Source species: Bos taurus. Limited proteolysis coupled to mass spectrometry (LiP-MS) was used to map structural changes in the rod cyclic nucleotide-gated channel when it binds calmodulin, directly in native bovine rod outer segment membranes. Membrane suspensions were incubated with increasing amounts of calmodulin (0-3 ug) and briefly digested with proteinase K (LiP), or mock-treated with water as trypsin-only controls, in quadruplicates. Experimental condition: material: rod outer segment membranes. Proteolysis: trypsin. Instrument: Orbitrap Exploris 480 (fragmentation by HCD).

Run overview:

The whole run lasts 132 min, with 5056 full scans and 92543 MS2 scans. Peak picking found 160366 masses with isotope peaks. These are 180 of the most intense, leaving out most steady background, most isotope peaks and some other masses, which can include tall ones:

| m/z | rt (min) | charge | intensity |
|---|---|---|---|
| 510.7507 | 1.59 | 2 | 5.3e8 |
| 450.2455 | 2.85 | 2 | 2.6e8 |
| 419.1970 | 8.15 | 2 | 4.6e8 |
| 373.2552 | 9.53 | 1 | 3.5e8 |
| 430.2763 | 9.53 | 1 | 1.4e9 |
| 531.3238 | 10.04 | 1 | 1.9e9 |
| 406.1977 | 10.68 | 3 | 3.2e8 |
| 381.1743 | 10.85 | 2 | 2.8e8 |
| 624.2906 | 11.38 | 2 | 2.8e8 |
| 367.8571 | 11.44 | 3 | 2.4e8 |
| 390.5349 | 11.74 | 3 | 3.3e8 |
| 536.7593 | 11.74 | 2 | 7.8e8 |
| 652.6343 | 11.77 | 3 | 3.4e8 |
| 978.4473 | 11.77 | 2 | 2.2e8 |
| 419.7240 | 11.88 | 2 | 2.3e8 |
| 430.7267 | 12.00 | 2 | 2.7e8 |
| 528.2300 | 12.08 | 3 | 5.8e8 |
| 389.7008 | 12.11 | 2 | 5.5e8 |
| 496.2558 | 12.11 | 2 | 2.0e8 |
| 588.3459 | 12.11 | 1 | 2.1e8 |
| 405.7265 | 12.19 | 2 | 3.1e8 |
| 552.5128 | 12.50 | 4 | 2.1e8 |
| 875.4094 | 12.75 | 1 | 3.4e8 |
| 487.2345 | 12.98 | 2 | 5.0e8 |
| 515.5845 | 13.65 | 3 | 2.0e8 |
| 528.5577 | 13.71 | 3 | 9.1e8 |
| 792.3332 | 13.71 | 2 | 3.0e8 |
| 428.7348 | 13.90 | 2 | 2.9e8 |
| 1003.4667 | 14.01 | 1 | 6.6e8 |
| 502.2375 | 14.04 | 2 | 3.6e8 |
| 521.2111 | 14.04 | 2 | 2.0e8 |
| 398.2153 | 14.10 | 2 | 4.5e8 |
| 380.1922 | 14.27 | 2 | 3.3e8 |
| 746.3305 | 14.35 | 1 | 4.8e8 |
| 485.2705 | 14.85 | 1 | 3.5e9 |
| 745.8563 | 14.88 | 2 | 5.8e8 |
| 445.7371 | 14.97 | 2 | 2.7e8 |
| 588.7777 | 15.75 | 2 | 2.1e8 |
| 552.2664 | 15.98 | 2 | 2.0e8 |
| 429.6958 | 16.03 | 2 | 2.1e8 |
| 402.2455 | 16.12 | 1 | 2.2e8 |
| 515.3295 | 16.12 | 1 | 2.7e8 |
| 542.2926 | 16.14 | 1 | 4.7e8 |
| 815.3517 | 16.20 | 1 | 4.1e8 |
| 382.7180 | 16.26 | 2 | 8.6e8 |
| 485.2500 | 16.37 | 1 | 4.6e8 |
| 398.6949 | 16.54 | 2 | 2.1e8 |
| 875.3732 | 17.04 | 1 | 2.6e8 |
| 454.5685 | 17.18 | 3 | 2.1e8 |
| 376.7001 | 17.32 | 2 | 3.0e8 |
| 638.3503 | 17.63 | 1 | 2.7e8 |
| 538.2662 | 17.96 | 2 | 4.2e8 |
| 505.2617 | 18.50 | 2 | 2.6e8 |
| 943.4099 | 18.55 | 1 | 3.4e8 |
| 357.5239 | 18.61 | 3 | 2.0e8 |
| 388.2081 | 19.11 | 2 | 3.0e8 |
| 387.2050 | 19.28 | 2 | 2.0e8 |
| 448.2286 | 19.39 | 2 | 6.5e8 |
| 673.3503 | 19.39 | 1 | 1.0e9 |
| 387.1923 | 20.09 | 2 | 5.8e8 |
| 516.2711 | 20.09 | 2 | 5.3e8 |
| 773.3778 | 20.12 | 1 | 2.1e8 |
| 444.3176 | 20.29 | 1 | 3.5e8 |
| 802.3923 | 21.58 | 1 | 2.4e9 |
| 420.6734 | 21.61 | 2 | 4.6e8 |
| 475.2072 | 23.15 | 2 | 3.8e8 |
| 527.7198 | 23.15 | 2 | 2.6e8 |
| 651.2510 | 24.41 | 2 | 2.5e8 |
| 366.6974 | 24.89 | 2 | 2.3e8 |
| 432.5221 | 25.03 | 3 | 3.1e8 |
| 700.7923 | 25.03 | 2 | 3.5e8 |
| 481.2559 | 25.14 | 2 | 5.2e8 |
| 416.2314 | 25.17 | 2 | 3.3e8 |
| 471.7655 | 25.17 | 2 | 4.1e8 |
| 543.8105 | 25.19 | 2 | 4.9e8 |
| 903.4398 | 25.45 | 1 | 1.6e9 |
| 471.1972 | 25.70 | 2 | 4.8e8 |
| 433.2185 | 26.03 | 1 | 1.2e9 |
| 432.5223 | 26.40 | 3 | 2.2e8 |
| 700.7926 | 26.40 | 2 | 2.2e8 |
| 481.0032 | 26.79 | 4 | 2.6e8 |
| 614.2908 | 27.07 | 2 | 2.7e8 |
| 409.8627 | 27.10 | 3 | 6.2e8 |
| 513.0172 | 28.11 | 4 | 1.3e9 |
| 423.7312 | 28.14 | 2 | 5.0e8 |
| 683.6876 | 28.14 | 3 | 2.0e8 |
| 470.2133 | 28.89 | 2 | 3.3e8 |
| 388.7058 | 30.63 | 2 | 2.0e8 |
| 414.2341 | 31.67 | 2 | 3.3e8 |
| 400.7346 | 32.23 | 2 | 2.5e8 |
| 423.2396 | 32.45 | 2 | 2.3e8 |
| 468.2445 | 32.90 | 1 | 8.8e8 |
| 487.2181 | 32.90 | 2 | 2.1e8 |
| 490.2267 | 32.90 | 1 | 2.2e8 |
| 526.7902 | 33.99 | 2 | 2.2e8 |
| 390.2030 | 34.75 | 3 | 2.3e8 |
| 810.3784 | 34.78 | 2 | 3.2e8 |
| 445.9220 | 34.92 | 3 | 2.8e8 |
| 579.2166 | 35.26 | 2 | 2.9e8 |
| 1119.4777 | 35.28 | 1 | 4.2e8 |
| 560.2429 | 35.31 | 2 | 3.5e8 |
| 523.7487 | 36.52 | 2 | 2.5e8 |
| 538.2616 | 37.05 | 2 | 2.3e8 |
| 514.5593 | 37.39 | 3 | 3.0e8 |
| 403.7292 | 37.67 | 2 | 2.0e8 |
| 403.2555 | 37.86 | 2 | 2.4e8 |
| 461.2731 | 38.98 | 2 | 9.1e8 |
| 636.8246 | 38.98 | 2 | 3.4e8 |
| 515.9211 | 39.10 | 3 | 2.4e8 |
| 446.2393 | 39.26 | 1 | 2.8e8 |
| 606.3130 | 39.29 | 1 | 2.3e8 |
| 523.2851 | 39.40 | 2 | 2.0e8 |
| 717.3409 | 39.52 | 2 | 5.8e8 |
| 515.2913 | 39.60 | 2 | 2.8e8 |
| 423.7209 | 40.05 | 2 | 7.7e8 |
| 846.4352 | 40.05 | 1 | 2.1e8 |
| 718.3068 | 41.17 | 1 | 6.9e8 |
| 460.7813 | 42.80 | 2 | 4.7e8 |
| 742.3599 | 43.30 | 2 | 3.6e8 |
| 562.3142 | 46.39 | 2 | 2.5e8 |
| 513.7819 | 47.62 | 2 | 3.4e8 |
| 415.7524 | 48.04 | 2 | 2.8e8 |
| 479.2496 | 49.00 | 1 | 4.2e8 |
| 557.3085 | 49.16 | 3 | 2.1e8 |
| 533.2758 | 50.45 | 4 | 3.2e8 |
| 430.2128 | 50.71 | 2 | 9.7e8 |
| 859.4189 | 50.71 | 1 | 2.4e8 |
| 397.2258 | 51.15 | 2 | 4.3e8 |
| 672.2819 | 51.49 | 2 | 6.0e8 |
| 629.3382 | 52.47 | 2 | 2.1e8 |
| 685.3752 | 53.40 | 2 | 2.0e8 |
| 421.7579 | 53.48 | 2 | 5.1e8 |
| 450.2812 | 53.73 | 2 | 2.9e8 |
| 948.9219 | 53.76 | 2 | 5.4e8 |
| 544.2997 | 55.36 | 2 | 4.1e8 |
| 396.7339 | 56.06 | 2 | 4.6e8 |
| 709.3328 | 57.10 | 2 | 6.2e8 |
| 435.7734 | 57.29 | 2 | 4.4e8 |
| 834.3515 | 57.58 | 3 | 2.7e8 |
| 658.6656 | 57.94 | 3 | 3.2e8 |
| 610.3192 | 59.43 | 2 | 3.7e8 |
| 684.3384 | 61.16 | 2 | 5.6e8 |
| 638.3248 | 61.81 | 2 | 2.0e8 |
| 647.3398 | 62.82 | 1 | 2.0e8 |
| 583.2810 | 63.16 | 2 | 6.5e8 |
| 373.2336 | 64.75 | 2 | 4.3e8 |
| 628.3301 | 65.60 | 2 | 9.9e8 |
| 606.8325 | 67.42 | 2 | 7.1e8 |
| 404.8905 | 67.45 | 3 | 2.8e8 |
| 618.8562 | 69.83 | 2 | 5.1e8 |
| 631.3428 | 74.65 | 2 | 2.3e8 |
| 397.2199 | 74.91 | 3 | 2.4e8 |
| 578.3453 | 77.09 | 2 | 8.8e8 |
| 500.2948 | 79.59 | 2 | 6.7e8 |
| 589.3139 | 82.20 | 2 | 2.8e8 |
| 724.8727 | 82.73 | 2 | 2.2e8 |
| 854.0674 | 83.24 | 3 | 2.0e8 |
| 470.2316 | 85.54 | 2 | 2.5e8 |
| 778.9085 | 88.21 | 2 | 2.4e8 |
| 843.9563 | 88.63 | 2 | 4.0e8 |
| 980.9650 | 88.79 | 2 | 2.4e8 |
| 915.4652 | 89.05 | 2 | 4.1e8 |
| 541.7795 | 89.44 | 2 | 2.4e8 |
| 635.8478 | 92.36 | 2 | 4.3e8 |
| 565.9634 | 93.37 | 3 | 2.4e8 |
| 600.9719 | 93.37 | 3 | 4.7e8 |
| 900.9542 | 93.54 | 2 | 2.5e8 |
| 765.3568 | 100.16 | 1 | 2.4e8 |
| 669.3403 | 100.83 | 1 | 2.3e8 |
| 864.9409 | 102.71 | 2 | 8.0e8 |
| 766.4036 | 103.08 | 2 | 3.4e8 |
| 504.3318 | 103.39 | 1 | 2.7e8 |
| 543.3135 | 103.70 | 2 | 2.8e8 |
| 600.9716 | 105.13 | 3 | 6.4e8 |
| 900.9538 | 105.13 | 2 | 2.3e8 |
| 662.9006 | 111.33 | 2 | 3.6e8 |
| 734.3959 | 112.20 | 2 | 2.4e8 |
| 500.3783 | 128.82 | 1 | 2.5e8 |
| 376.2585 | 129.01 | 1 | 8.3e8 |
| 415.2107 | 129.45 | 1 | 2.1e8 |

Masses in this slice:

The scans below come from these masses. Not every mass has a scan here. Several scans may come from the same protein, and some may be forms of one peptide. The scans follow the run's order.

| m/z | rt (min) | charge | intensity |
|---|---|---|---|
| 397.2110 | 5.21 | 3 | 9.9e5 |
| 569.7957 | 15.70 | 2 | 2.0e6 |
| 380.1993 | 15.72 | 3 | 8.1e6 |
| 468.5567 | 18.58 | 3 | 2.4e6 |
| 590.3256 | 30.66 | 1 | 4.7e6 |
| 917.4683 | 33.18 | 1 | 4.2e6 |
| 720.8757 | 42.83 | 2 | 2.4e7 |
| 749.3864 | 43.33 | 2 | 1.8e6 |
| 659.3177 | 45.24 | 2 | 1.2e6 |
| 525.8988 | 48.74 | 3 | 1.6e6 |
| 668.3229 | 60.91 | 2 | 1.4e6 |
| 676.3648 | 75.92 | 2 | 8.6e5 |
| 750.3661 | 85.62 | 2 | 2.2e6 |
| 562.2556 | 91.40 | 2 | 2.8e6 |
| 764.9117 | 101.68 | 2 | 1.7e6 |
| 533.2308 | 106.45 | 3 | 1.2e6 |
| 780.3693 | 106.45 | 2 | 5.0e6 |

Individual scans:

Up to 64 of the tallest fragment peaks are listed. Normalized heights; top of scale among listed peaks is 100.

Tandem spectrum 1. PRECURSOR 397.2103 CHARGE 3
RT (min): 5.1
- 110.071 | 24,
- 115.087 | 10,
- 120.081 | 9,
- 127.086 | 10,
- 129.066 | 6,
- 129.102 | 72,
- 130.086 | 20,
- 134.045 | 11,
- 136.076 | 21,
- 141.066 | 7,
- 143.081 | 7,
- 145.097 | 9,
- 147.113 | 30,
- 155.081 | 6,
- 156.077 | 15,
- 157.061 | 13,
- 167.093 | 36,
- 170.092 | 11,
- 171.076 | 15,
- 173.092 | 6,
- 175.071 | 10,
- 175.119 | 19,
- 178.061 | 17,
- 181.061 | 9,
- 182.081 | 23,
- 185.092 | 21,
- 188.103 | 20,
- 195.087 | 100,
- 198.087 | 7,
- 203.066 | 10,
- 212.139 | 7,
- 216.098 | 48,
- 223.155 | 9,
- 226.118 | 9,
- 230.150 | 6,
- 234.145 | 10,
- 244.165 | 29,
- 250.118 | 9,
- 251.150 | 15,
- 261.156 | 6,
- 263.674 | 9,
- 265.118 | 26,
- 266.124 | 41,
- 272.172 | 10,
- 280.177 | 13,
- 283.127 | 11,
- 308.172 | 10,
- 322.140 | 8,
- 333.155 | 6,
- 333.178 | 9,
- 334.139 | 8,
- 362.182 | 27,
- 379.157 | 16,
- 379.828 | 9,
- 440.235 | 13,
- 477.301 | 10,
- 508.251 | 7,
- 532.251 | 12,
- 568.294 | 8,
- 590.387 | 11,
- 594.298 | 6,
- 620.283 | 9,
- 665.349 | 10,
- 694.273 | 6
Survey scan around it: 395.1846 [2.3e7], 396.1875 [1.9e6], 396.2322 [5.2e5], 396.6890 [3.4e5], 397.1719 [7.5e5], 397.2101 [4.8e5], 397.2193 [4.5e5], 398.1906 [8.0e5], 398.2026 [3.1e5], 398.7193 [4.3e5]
Annotated peaks:
175.119 y1 +R
440.235 y3 +QH
568.294 y4 +Q
665.349 y5 +P
333.178 y5^2
508.251 b9^2
110.071 H immonium
Likeliest peptide: KGPQNPQQHR
How sure: strong
From: Transmembrane protein 94 (TMEM94, A0A3Q1LU14)

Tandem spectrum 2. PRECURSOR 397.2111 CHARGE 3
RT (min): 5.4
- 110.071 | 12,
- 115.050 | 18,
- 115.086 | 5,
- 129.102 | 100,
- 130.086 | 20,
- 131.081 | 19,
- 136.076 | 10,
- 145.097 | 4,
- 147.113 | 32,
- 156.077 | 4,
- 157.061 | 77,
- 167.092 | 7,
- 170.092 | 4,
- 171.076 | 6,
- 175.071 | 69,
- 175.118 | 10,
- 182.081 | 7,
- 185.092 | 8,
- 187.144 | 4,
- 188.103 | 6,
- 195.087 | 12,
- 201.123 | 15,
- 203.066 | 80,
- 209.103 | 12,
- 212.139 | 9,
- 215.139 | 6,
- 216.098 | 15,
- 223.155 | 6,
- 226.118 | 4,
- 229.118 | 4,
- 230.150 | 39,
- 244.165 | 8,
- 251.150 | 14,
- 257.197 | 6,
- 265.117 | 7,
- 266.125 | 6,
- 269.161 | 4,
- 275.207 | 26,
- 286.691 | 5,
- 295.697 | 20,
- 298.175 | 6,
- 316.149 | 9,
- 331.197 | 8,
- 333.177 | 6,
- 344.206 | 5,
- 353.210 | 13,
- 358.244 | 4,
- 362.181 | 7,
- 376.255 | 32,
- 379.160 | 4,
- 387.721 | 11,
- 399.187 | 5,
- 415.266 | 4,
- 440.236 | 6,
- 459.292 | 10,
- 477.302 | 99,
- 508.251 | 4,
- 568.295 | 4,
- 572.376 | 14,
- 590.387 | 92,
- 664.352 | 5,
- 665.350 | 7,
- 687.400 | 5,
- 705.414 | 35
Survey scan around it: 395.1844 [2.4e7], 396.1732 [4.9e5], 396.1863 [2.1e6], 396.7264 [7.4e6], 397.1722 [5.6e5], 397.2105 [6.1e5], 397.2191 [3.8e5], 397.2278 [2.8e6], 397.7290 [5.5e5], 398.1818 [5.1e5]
Same precursor as scan 1 and at about the same time. Recurring here: that scan's b9^2, y1, y3, y4, y5 and y5^2.
Annotated peaks:
175.118 y1 +R
440.236 y3 +QH
568.295 y4 +Q
665.350 y5 +P
333.177 y5^2
508.251 b9^2
110.071 H immonium
Likeliest peptide: KGPQNPQQHR
How sure: strong
From: Transmembrane protein 94 (TMEM94, A0A3Q1LU14)

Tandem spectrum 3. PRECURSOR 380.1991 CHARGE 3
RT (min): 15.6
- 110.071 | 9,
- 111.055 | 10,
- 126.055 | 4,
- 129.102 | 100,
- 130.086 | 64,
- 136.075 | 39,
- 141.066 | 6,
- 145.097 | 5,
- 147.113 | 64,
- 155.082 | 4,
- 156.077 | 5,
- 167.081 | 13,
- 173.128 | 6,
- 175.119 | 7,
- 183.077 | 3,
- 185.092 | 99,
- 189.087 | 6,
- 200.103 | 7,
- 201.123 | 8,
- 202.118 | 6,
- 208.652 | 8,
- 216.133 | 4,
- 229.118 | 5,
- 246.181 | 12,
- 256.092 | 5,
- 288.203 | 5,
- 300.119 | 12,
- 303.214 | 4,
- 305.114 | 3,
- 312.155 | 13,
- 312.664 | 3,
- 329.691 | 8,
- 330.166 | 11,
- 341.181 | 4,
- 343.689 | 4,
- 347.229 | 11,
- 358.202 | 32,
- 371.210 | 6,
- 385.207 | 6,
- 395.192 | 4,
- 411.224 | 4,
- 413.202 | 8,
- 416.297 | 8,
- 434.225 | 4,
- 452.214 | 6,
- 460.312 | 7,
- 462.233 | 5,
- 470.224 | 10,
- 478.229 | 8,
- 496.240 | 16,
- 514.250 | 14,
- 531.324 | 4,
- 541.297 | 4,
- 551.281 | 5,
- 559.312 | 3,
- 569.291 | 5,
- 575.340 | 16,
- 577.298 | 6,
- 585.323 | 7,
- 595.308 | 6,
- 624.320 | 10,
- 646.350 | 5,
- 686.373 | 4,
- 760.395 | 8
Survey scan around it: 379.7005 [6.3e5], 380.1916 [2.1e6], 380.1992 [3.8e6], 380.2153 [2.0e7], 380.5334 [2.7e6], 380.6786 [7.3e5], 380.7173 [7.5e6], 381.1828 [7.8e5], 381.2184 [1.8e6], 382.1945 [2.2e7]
Annotated peaks:
147.113 y1 +K
303.214 y2 +R
416.297 y3 +I
208.652 y3^2
531.324 y4 +D
646.350 y5 +D
760.395 y6 +N
462.233 y7^2 +Y
216.133 b2 +SK
129.102 y1-H2O
130.086 y1-NH3
136.075 Y immonium
Likeliest peptide: SKYNDDIRK
How sure: very strong
From: Mitochondrial fission 1 protein (FIS1, Q3T0I5)

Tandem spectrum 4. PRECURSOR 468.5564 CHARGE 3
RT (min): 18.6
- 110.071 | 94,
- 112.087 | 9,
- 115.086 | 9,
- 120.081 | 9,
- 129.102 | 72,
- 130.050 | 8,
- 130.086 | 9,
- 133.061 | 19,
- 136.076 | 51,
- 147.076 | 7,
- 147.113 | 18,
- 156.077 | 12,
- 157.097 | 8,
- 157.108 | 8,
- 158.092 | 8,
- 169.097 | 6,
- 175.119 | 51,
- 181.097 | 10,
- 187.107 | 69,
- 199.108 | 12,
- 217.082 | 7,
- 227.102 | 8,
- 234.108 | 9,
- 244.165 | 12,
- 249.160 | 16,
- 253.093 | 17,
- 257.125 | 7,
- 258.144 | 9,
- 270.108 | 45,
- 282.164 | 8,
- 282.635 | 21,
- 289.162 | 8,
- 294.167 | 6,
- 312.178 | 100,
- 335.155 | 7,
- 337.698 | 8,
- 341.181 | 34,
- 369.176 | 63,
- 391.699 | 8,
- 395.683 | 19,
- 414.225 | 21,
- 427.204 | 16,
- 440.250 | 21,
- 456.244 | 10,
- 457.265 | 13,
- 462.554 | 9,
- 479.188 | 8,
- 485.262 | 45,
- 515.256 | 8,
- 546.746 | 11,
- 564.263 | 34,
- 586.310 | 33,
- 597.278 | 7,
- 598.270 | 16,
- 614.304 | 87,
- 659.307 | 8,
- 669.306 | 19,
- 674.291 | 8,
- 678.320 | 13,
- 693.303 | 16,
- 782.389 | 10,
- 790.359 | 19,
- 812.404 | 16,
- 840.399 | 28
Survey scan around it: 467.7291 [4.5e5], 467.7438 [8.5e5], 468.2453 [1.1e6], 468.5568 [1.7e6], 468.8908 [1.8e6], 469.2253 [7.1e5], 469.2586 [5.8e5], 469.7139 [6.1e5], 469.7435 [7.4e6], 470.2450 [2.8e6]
Annotated peaks:
175.119 y1 +R
312.178 y2 +H
427.204 y3 +D
564.263 y4 +H
282.635 y4^2
693.303 y5 +E
790.359 y6 +P
395.683 y6^2
414.225 b3 +RWA
485.262 b4 +A
614.304 b5 +E
840.399 b7 +PE
546.746 b9^2 +HD
157.108 y1-H2O
158.092 y1-NH3
294.167 y2-H2O
597.278 b5-NH3
457.265 a4
586.310 a5
812.404 a7
462.554 precursor-H2O^3
199.108 int EP-CO
227.102 int EP
253.093 int HD
369.176 int AAEP
479.188 int PEHD
110.071 H immonium
112.087 R-NH3 immonium
Likeliest peptide: RWAAEPEHDHR
How sure: very strong
From: Cytochrome c1, heme protein, mitochondrial (CYC1, P00125)

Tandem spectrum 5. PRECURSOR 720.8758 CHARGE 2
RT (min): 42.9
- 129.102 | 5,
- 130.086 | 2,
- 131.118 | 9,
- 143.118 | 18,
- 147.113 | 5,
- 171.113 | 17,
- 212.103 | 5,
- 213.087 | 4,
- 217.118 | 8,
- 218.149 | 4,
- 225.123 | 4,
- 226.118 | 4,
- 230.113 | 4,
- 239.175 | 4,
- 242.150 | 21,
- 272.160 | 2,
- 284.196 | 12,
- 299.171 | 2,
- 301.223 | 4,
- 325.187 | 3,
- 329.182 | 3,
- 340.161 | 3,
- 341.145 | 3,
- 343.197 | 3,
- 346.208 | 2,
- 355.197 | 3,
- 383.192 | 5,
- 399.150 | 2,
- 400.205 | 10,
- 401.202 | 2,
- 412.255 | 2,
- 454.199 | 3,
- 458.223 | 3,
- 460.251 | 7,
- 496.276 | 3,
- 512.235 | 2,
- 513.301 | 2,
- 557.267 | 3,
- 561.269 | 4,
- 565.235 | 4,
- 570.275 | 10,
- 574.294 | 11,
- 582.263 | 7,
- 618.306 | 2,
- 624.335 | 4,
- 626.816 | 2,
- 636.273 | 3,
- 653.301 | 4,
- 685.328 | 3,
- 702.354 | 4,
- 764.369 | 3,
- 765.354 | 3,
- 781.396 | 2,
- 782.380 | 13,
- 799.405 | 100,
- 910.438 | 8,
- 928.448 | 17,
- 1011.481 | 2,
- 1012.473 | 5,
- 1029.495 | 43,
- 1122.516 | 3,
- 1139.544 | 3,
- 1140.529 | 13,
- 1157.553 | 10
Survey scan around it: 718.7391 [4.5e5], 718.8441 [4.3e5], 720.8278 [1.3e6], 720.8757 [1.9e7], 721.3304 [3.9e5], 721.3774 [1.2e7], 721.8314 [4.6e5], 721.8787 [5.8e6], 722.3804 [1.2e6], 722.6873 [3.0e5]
Annotated peaks:
147.113 y1 +K
218.149 y2 +A
346.208 y3 +Q
460.251 y4 +N
574.294 y5 +N
702.354 y6 +Q
799.405 y7 +P
400.205 y7^2
928.448 y8 +E
1029.495 y9 +T
1157.553 y10 +Q
171.113 b2 +GL
284.196 b3 +L
412.255 b4 +Q
513.301 b5 +T
129.102 y1-H2O
130.086 y1-NH3
329.182 y3-NH3
557.267 y5-NH3
685.328 y6-NH3
782.380 y7-NH3
910.438 y8-H2O
1011.481 y9-H2O
1012.473 y9-NH3
1139.544 y10-H2O
1140.529 y10-NH3
570.275 y10-H2O^2
626.816 y11-H2O^2
496.276 b5-NH3
624.335 b6-H2O
143.118 a2
212.103 int QT-H2O
226.118 int PQ
230.113 int QT
242.150 int LQ
325.187 int LQT-H2O
340.161 int PQN
343.197 int LQT
582.263 int PQNNQ
653.301 int PQNNQA
Likeliest peptide: GLLQTEPQNNQAK
How sure: very strong
From: Mitochondrial fission 1 protein (FIS1, Q3T0I5)

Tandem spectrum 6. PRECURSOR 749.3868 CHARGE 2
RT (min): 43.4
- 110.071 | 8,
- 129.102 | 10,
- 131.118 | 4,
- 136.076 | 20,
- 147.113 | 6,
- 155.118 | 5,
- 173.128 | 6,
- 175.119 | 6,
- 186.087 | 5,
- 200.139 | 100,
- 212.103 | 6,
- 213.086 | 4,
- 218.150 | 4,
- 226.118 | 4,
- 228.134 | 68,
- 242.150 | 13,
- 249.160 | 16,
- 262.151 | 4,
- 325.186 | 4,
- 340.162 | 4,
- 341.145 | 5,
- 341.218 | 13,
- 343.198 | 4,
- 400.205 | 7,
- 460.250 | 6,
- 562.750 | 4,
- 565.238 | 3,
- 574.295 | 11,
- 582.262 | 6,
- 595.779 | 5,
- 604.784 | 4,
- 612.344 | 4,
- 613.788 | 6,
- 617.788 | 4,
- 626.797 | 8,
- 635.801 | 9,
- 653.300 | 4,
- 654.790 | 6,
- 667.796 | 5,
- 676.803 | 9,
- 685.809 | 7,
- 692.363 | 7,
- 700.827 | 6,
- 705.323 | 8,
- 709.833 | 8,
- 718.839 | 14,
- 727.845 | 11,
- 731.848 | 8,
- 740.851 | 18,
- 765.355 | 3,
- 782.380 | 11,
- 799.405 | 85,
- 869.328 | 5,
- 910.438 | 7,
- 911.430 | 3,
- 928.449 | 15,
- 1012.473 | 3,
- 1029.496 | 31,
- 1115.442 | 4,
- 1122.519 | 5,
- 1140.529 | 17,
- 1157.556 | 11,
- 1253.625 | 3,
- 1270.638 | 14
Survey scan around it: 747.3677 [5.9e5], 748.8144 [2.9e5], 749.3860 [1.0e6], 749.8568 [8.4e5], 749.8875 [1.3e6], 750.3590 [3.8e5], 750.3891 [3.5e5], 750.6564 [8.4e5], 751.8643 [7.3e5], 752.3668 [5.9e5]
Relative to scan 5, the neutral mass is about 57.02 Da heavier. Recurring here: scan 5's y2, y4, y5, y7, y7^2, y8, y9 and y10. Moved by the same mass: that scan's b2 to 228.134, b3 to 341.218.
Annotated peaks:
147.113 y1 +K
218.150 y2 +A
460.250 y4 +NQ
574.295 y5 +N
799.405 y7 +PQ
400.205 y7^2
928.449 y8 +E
1029.496 y9 +T
1157.556 y10 +Q
1270.638 y11 +L
692.363 y12^2 +L
228.134 b2 +(cam)-GL
341.218 b3 +L
129.102 y1-H2O
782.380 y7-NH3
910.438 y8-H2O
911.430 y8-NH3
1012.473 y9-NH3
1140.529 y10-NH3
200.139 a2
226.118 int PQ
242.150 int LQ
325.186 int LQT-H2O
340.162 int PQN
343.198 int LQT
582.262 int PQNNQ
653.300 int PQNNQA
Likeliest peptide: (cam)-GLLQTEPQNNQAK
How sure: strong
From: Mitochondrial fission 1 protein (FIS1, Q3T0I5)

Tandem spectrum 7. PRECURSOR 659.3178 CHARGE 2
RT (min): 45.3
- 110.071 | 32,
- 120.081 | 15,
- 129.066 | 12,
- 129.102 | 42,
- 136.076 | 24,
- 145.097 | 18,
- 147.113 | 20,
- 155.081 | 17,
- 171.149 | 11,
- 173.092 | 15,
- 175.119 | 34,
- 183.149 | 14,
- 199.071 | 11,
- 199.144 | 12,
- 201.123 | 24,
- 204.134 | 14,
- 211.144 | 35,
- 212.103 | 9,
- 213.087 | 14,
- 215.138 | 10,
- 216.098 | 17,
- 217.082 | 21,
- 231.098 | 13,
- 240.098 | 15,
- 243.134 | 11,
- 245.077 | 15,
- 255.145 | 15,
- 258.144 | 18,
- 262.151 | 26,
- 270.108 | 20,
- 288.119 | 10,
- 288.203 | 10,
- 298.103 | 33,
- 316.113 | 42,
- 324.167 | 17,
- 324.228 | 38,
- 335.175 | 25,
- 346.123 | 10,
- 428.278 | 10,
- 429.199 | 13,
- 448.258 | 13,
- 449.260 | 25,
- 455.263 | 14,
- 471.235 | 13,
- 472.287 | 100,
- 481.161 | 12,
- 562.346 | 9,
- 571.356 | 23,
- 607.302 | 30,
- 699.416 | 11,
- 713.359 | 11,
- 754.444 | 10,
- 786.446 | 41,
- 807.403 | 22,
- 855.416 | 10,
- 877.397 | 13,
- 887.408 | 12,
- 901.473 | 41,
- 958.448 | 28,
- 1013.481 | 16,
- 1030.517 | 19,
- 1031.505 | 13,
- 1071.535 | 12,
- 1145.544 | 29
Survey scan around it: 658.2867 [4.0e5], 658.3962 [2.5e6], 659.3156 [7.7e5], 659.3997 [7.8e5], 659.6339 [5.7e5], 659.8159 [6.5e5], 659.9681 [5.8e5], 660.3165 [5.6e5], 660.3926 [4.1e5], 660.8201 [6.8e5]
Annotated peaks:
175.119 y1 +R
288.203 y2 +I
472.287 y4 +PS
571.356 y5 +V
699.416 y6 +Q
786.446 y7 +S
901.473 y8 +D
1030.517 y9 +E
1145.544 y10 +D
173.092 b2 +AT
288.119 b3 +D
455.263 y4-NH3
1013.481 y9-NH3
155.081 b2-H2O
270.108 b3-H2O
145.097 a2
346.123 int TDE
Likeliest peptide: ATDEDSQVPSIR
How sure: very strong
From: Polypeptide N-acetylgalactosaminyltransferase 1 (GALNT1, Q07537)

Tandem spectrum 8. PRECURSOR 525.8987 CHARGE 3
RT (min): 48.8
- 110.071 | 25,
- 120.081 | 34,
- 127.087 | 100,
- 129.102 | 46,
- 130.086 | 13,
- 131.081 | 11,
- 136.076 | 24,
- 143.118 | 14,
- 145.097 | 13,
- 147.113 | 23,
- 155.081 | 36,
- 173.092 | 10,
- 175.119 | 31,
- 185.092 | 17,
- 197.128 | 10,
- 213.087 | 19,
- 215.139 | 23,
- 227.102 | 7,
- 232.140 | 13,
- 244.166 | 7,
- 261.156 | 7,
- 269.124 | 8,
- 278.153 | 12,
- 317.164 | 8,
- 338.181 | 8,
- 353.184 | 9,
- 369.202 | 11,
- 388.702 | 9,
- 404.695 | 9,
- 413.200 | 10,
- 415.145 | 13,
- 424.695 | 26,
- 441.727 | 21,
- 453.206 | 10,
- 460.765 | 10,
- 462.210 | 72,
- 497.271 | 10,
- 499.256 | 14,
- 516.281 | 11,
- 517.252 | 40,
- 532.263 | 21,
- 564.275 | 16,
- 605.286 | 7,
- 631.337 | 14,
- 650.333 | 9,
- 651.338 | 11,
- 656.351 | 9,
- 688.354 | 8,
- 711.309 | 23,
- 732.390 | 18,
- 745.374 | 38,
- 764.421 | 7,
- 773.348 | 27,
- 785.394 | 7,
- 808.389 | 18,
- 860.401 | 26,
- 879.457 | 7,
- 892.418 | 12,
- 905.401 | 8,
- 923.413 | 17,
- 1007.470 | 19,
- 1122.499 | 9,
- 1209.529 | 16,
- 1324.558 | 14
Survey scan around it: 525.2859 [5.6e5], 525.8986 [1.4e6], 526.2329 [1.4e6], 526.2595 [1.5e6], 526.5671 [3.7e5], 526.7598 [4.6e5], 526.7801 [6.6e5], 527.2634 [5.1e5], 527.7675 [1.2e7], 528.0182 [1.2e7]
Annotated peaks:
175.119 y1 +R
232.140 y2 +G
369.202 y3 +H
532.263 y4 +Y
631.337 y5 +V
688.354 y6 +G
745.374 y7 +G
860.401 y8 +D
1007.470 y9 +F
1122.499 y10 +D
1209.529 y11 +S
1324.558 y12 +D
711.309 y13^2 +P
155.081 b2 +GP
127.087 a2
415.145 int PDSD
110.071 H immonium
120.081 F immonium
136.076 Y immonium
Likeliest peptide: GPPDSDFDGGVYHGR
How sure: very strong
From: Ubiquitin-conjugating enzyme E2 J1 (UBE2J1, F1MBQ2)

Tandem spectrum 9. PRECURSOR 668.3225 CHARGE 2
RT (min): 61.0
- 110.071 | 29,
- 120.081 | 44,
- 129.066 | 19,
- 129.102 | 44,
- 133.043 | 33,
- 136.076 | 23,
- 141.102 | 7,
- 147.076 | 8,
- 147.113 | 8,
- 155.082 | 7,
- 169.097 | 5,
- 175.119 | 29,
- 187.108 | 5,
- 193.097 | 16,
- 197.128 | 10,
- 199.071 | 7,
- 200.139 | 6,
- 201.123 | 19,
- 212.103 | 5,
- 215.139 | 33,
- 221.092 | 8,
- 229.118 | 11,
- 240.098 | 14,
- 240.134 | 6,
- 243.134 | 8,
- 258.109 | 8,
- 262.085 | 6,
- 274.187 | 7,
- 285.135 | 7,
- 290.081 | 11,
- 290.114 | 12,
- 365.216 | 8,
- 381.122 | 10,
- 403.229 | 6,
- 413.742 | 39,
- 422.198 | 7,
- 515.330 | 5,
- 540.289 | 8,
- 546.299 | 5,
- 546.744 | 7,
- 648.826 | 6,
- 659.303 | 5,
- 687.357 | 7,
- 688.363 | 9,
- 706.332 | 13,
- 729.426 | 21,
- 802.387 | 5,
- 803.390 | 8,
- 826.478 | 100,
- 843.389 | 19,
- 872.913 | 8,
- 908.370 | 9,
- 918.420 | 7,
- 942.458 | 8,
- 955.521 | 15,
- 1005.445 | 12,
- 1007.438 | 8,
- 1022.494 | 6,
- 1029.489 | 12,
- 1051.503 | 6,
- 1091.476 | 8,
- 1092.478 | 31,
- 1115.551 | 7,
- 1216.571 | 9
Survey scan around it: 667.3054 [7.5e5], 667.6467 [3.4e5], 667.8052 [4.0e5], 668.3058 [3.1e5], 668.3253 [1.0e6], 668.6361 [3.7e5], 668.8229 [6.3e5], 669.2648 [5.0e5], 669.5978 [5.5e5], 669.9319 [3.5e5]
Annotated peaks:
175.119 y1 +R
729.426 y7
365.216 y7^2
826.478 y8 +P
413.742 y8^2
955.521 y9 +E
1115.551 y10 +C(cam)
221.092 b2 +GY
381.122 b3 +C(cam)
193.097 a2
133.043 C(cam) immonium
136.076 Y immonium
Likeliest peptide: GYC(cam)EPPTGVSLR
How sure: strong
From: Cytochrome c1, heme protein, mitochondrial (CYC1, P00125)

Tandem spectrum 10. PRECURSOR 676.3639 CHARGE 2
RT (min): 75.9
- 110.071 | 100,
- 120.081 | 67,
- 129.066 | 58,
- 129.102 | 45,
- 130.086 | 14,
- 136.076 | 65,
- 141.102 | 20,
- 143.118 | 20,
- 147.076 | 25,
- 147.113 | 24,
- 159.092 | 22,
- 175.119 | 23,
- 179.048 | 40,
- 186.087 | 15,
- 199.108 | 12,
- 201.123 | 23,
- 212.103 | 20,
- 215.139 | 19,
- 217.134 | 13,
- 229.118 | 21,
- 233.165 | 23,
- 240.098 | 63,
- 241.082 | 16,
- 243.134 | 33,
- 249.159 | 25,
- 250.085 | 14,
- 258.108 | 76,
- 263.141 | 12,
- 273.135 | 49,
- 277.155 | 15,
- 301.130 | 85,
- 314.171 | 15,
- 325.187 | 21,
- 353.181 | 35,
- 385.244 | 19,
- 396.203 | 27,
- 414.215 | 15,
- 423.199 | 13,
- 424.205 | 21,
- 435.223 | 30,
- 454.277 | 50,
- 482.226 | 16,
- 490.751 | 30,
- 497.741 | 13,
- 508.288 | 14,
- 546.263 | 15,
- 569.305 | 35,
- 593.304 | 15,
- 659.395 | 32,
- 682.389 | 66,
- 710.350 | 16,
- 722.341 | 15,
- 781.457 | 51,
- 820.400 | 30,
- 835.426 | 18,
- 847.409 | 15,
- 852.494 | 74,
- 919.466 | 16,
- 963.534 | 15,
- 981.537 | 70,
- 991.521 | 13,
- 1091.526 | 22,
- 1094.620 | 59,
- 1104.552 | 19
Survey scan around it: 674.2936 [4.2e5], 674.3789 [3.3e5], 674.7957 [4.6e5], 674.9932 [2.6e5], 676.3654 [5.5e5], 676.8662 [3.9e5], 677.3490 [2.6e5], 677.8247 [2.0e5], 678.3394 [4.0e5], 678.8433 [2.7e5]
Annotated peaks:
147.113 y1 +K
454.277 y4 +GHL
569.305 y5 +D
682.389 y6 +L
781.457 y7 +V
852.494 y8 +A
981.537 y9 +E
1094.620 y10 +L
258.108 b2 +EQ
129.102 y1-H2O
130.086 y1-NH3
963.534 y9-H2O
240.098 b2-H2O
241.082 b2-NH3
353.181 b3-H2O
482.226 b4-H2O
314.171 int LEA
423.199 int LDGH
110.071 H immonium
Likeliest peptide: EQLEAVLDGHLK
How sure: very strong
From: Transmembrane protein 94 (TMEM94, A0A3Q1LU14)

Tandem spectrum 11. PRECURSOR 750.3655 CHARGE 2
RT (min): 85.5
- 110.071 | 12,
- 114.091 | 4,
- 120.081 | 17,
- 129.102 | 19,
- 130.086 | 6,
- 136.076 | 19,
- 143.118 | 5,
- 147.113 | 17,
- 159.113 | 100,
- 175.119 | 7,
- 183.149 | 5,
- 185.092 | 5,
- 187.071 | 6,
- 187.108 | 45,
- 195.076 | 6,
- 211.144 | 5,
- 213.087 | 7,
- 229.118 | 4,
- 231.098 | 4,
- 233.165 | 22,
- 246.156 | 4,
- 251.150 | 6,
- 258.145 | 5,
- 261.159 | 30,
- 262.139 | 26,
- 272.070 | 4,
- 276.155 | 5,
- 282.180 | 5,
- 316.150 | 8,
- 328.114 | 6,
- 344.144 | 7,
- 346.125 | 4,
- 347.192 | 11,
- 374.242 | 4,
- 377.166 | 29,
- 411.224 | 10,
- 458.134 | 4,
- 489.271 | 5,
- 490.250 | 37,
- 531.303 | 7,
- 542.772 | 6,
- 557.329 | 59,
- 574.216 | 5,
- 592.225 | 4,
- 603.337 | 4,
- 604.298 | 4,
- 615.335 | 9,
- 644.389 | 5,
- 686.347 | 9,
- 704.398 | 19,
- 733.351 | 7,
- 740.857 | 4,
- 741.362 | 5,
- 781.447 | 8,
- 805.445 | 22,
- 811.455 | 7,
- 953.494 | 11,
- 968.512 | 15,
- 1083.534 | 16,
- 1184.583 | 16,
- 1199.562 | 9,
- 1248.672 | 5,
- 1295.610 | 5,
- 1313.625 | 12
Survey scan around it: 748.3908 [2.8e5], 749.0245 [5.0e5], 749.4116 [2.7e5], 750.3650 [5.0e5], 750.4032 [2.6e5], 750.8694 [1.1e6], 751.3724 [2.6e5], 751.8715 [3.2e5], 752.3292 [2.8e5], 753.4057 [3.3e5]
Annotated peaks: nothing assigned
Likeliest peptide: unassigned

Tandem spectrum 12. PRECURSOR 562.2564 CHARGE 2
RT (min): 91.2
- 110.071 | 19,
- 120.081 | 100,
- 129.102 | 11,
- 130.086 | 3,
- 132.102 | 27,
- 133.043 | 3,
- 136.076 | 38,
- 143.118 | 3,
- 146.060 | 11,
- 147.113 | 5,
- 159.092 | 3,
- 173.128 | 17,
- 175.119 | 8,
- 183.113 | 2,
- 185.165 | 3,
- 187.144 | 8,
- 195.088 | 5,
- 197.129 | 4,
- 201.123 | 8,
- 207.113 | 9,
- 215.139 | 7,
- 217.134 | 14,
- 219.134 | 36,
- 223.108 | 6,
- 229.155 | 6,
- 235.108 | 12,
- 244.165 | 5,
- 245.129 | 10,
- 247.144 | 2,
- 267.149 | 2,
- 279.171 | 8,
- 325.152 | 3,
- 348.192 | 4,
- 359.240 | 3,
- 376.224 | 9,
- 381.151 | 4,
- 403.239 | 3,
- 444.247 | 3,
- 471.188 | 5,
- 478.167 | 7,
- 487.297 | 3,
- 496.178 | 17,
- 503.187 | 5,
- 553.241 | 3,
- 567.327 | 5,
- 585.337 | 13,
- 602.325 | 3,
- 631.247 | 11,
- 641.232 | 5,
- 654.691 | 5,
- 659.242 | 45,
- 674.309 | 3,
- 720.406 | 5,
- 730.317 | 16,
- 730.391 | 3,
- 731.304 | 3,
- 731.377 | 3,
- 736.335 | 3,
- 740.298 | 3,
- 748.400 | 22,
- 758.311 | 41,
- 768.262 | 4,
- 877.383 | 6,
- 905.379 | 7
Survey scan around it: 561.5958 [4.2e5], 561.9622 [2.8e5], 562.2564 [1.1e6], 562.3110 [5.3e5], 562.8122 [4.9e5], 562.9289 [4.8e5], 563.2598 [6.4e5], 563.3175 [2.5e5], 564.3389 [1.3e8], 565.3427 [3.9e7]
Annotated peaks:
132.102 y1 +L
219.134 y2 +S
195.088 b2 +HG
381.151 b4 +GE
496.178 b5 +D
659.242 b6 +Y
758.311 b7 +V
905.379 b8 +F
201.123 y2-H2O
348.192 y3-H2O
478.167 b5-H2O
641.232 b6-H2O
740.298 b7-H2O
631.247 a6
730.317 a7
877.383 a8
207.113 int FS-CO
235.108 int FS
247.144 int VF
110.071 H immonium
120.081 F immonium
136.076 Y immonium
Likeliest peptide: HGGEDYVFSL
How sure: very strong
From: Cytochrome c1, heme protein, mitochondrial (CYC1, P00125)

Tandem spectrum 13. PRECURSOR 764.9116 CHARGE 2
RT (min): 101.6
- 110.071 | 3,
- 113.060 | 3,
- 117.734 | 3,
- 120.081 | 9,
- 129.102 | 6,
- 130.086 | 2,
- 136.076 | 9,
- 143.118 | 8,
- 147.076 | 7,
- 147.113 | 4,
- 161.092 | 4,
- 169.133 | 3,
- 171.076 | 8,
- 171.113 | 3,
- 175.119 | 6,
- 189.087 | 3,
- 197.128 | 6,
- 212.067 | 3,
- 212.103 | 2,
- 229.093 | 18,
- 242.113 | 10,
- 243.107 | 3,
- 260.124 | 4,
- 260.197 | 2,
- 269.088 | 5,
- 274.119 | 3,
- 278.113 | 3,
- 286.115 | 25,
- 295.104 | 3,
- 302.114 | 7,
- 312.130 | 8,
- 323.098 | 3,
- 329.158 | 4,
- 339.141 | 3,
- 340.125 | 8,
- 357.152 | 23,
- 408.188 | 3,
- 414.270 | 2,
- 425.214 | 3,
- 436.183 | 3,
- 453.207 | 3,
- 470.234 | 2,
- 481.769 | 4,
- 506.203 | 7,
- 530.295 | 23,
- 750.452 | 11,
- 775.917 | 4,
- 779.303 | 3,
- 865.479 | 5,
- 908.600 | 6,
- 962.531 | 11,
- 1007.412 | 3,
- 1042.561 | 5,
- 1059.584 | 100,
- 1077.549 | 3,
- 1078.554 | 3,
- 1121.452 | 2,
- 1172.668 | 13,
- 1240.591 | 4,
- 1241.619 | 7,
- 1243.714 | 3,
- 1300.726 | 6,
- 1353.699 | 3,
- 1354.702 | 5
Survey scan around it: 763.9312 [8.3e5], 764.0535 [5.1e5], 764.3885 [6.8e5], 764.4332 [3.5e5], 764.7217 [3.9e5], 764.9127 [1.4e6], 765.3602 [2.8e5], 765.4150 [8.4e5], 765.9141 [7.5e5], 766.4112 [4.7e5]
Annotated peaks:
175.119 y1 +R
750.452 y6
865.479 y7 +D
962.531 y8 +P
481.769 y8^2
1059.584 y9 +P
530.295 y9^2
1172.668 y10 +L
1243.714 y11 +A
1300.726 y12 +G
229.093 b2 +NN
286.115 b3 +G
357.152 b4 +A
470.234 b5 +L
1354.702 b13
1042.561 y9-NH3
212.067 b2-NH3
269.088 b3-NH3
339.141 b4-H2O
340.125 b4-NH3
453.207 b5-NH3
329.158 a4
243.107 int NGA
136.076 Y immonium
Likeliest peptide: NNGALPPDLSYIVR
How sure: very strong
From: Cytochrome c1, heme protein, mitochondrial (CYC1, P00125)

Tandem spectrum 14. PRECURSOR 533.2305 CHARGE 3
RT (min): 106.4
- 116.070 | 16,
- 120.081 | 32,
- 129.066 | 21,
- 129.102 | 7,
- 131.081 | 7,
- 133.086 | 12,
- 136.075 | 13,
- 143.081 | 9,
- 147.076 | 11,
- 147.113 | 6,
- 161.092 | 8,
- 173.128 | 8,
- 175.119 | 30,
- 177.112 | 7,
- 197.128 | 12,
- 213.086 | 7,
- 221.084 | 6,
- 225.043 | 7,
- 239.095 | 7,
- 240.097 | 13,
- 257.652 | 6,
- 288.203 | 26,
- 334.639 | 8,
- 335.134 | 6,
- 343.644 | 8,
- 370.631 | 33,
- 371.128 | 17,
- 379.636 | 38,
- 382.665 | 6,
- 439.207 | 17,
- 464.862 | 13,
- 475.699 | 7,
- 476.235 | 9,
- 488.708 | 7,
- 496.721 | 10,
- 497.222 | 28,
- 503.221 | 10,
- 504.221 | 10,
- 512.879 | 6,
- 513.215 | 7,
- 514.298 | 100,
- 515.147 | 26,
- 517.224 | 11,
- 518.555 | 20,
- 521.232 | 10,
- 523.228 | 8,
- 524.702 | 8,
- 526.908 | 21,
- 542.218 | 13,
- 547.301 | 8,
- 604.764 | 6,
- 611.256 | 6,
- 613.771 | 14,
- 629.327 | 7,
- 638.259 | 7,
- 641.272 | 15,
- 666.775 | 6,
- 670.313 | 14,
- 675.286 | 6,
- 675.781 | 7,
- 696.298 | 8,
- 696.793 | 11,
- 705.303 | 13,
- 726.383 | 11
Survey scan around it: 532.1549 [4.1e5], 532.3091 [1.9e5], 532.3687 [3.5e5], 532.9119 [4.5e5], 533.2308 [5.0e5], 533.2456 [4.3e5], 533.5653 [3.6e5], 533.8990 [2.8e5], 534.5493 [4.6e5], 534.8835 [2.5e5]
Annotated peaks:
175.119 y1 +R
547.301 y4 +C(cam)LV
641.272 y9^2
705.303 y10^2 +Q
504.221 y11^3 +T
696.298 y10-H2O^2
696.793 y10-NH3^2
161.092 a2
120.081 F immonium
136.075 Y immonium
Likeliest peptide: STQFEYAWC(cam)LVR with a calcium ion in place of two protons (+37.947 Da) (unlocalised)
How sure: weak
From: Mitochondrial fission 1 protein (FIS1, Q3T0I5), if the peptide is right

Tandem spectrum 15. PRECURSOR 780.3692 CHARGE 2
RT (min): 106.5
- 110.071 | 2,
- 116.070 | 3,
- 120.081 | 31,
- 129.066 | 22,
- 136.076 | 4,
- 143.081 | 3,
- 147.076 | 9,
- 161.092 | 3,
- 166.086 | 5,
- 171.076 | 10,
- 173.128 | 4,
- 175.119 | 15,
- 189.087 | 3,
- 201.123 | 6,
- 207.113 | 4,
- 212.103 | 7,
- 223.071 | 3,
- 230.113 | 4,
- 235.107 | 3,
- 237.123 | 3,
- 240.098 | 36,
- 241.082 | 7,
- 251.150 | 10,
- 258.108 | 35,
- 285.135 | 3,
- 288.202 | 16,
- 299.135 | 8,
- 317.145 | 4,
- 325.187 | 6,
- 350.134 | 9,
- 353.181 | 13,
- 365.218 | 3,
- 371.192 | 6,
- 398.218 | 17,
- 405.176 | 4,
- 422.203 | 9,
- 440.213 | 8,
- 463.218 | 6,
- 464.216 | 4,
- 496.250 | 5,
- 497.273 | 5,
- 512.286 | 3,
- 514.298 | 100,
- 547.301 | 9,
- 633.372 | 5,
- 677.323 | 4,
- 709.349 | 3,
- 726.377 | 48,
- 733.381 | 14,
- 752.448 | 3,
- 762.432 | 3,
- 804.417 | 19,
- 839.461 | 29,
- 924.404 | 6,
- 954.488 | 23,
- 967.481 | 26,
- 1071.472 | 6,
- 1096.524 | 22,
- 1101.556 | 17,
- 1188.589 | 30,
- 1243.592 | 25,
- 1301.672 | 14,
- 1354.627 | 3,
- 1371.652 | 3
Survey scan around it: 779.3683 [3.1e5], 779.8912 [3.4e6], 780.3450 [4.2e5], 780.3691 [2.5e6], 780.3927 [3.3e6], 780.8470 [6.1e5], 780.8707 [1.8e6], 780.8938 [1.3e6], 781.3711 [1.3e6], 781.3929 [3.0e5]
Annotated peaks:
175.119 y1 +R
547.301 y4 +C(cam)LV
733.381 y5 +W
804.417 y6 +A
967.481 y7 +Y
1096.524 y8 +E
1243.592 y9 +F
1371.652 y10 +Q
189.087 b2 +ST
317.145 b3 +Q
464.216 b4 +F
1354.627 y10-NH3
677.323 y10-H2O^2
171.076 b2-H2O
299.135 b3-H2O
161.092 a2
405.176 int QFE
120.081 F immonium
136.076 Y immonium
Likeliest peptide: STQFEYAWC(cam)LVR
How sure: very strong
From: Mitochondrial fission 1 protein (FIS1, Q3T0I5)
Looks chimeric with: EQLSFDLPDPELR (2+, m/z 779.89): b2 258.108, y2 288.202, b3 371.192, y4 514.298, y6 726.377, y7 839.461, y8 954.488, y9 1101.556, y10 1188.589, y11 1301.672

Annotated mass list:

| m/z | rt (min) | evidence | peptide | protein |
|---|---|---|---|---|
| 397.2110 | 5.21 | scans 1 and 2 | KGPQNPQQHR | TMEM94 |
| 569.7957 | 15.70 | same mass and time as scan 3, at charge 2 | SKYNDDIRK | FIS1 |
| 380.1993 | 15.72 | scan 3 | SKYNDDIRK | FIS1 |
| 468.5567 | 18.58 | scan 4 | RWAAEPEHDHR | CYC1 |
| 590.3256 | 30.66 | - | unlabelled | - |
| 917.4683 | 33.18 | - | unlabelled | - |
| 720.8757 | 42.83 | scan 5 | GLLQTEPQNNQAK | FIS1 |
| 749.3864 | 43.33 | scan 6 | (cam)-GLLQTEPQNNQAK | FIS1 |
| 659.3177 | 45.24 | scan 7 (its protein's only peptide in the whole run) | ATDEDSQVPSIR | GALNT1 (rests on one peptide) |
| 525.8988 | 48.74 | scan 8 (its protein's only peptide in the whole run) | GPPDSDFDGGVYHGR | UBE2J1 (rests on one peptide) |
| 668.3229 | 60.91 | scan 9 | GYC(cam)EPPTGVSLR | CYC1 |
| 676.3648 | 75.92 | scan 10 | EQLEAVLDGHLK | TMEM94 |
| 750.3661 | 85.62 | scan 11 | unlabelled | - |
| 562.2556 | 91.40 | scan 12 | HGGEDYVFSL | CYC1 |
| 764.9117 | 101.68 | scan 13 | NNGALPPDLSYIVR | CYC1 |
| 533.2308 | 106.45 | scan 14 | STQFEYAWC(cam)LVR with a calcium ion in place of two protons (+37.947 Da); the site is not settled (only a guess) | FIS1, if the peptide is right |
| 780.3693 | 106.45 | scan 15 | STQFEYAWC(cam)LVR | FIS1 |

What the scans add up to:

- Scans 1, 2 and 10: 2 peptides of Transmembrane protein 94 (TMEM94, A0A3Q1LU14). These scans cover residues 38-49 and 242-251 of its 1368 residues.
- Scans 3, 5, 6 and 15: 3 peptides of Mitochondrial fission 1 protein (FIS1, Q3T0I5). These scans cover residues 33-53 and 96-108 of its 152 residues. Scan 14 may belong here too.
- Scans 4, 9, 12 and 13: 4 peptides of Cytochrome c1, heme protein, mitochondrial (CYC1, P00125). These scans cover residues 189-202, 205-214, 217-228 and 275-285 of its 325 residues.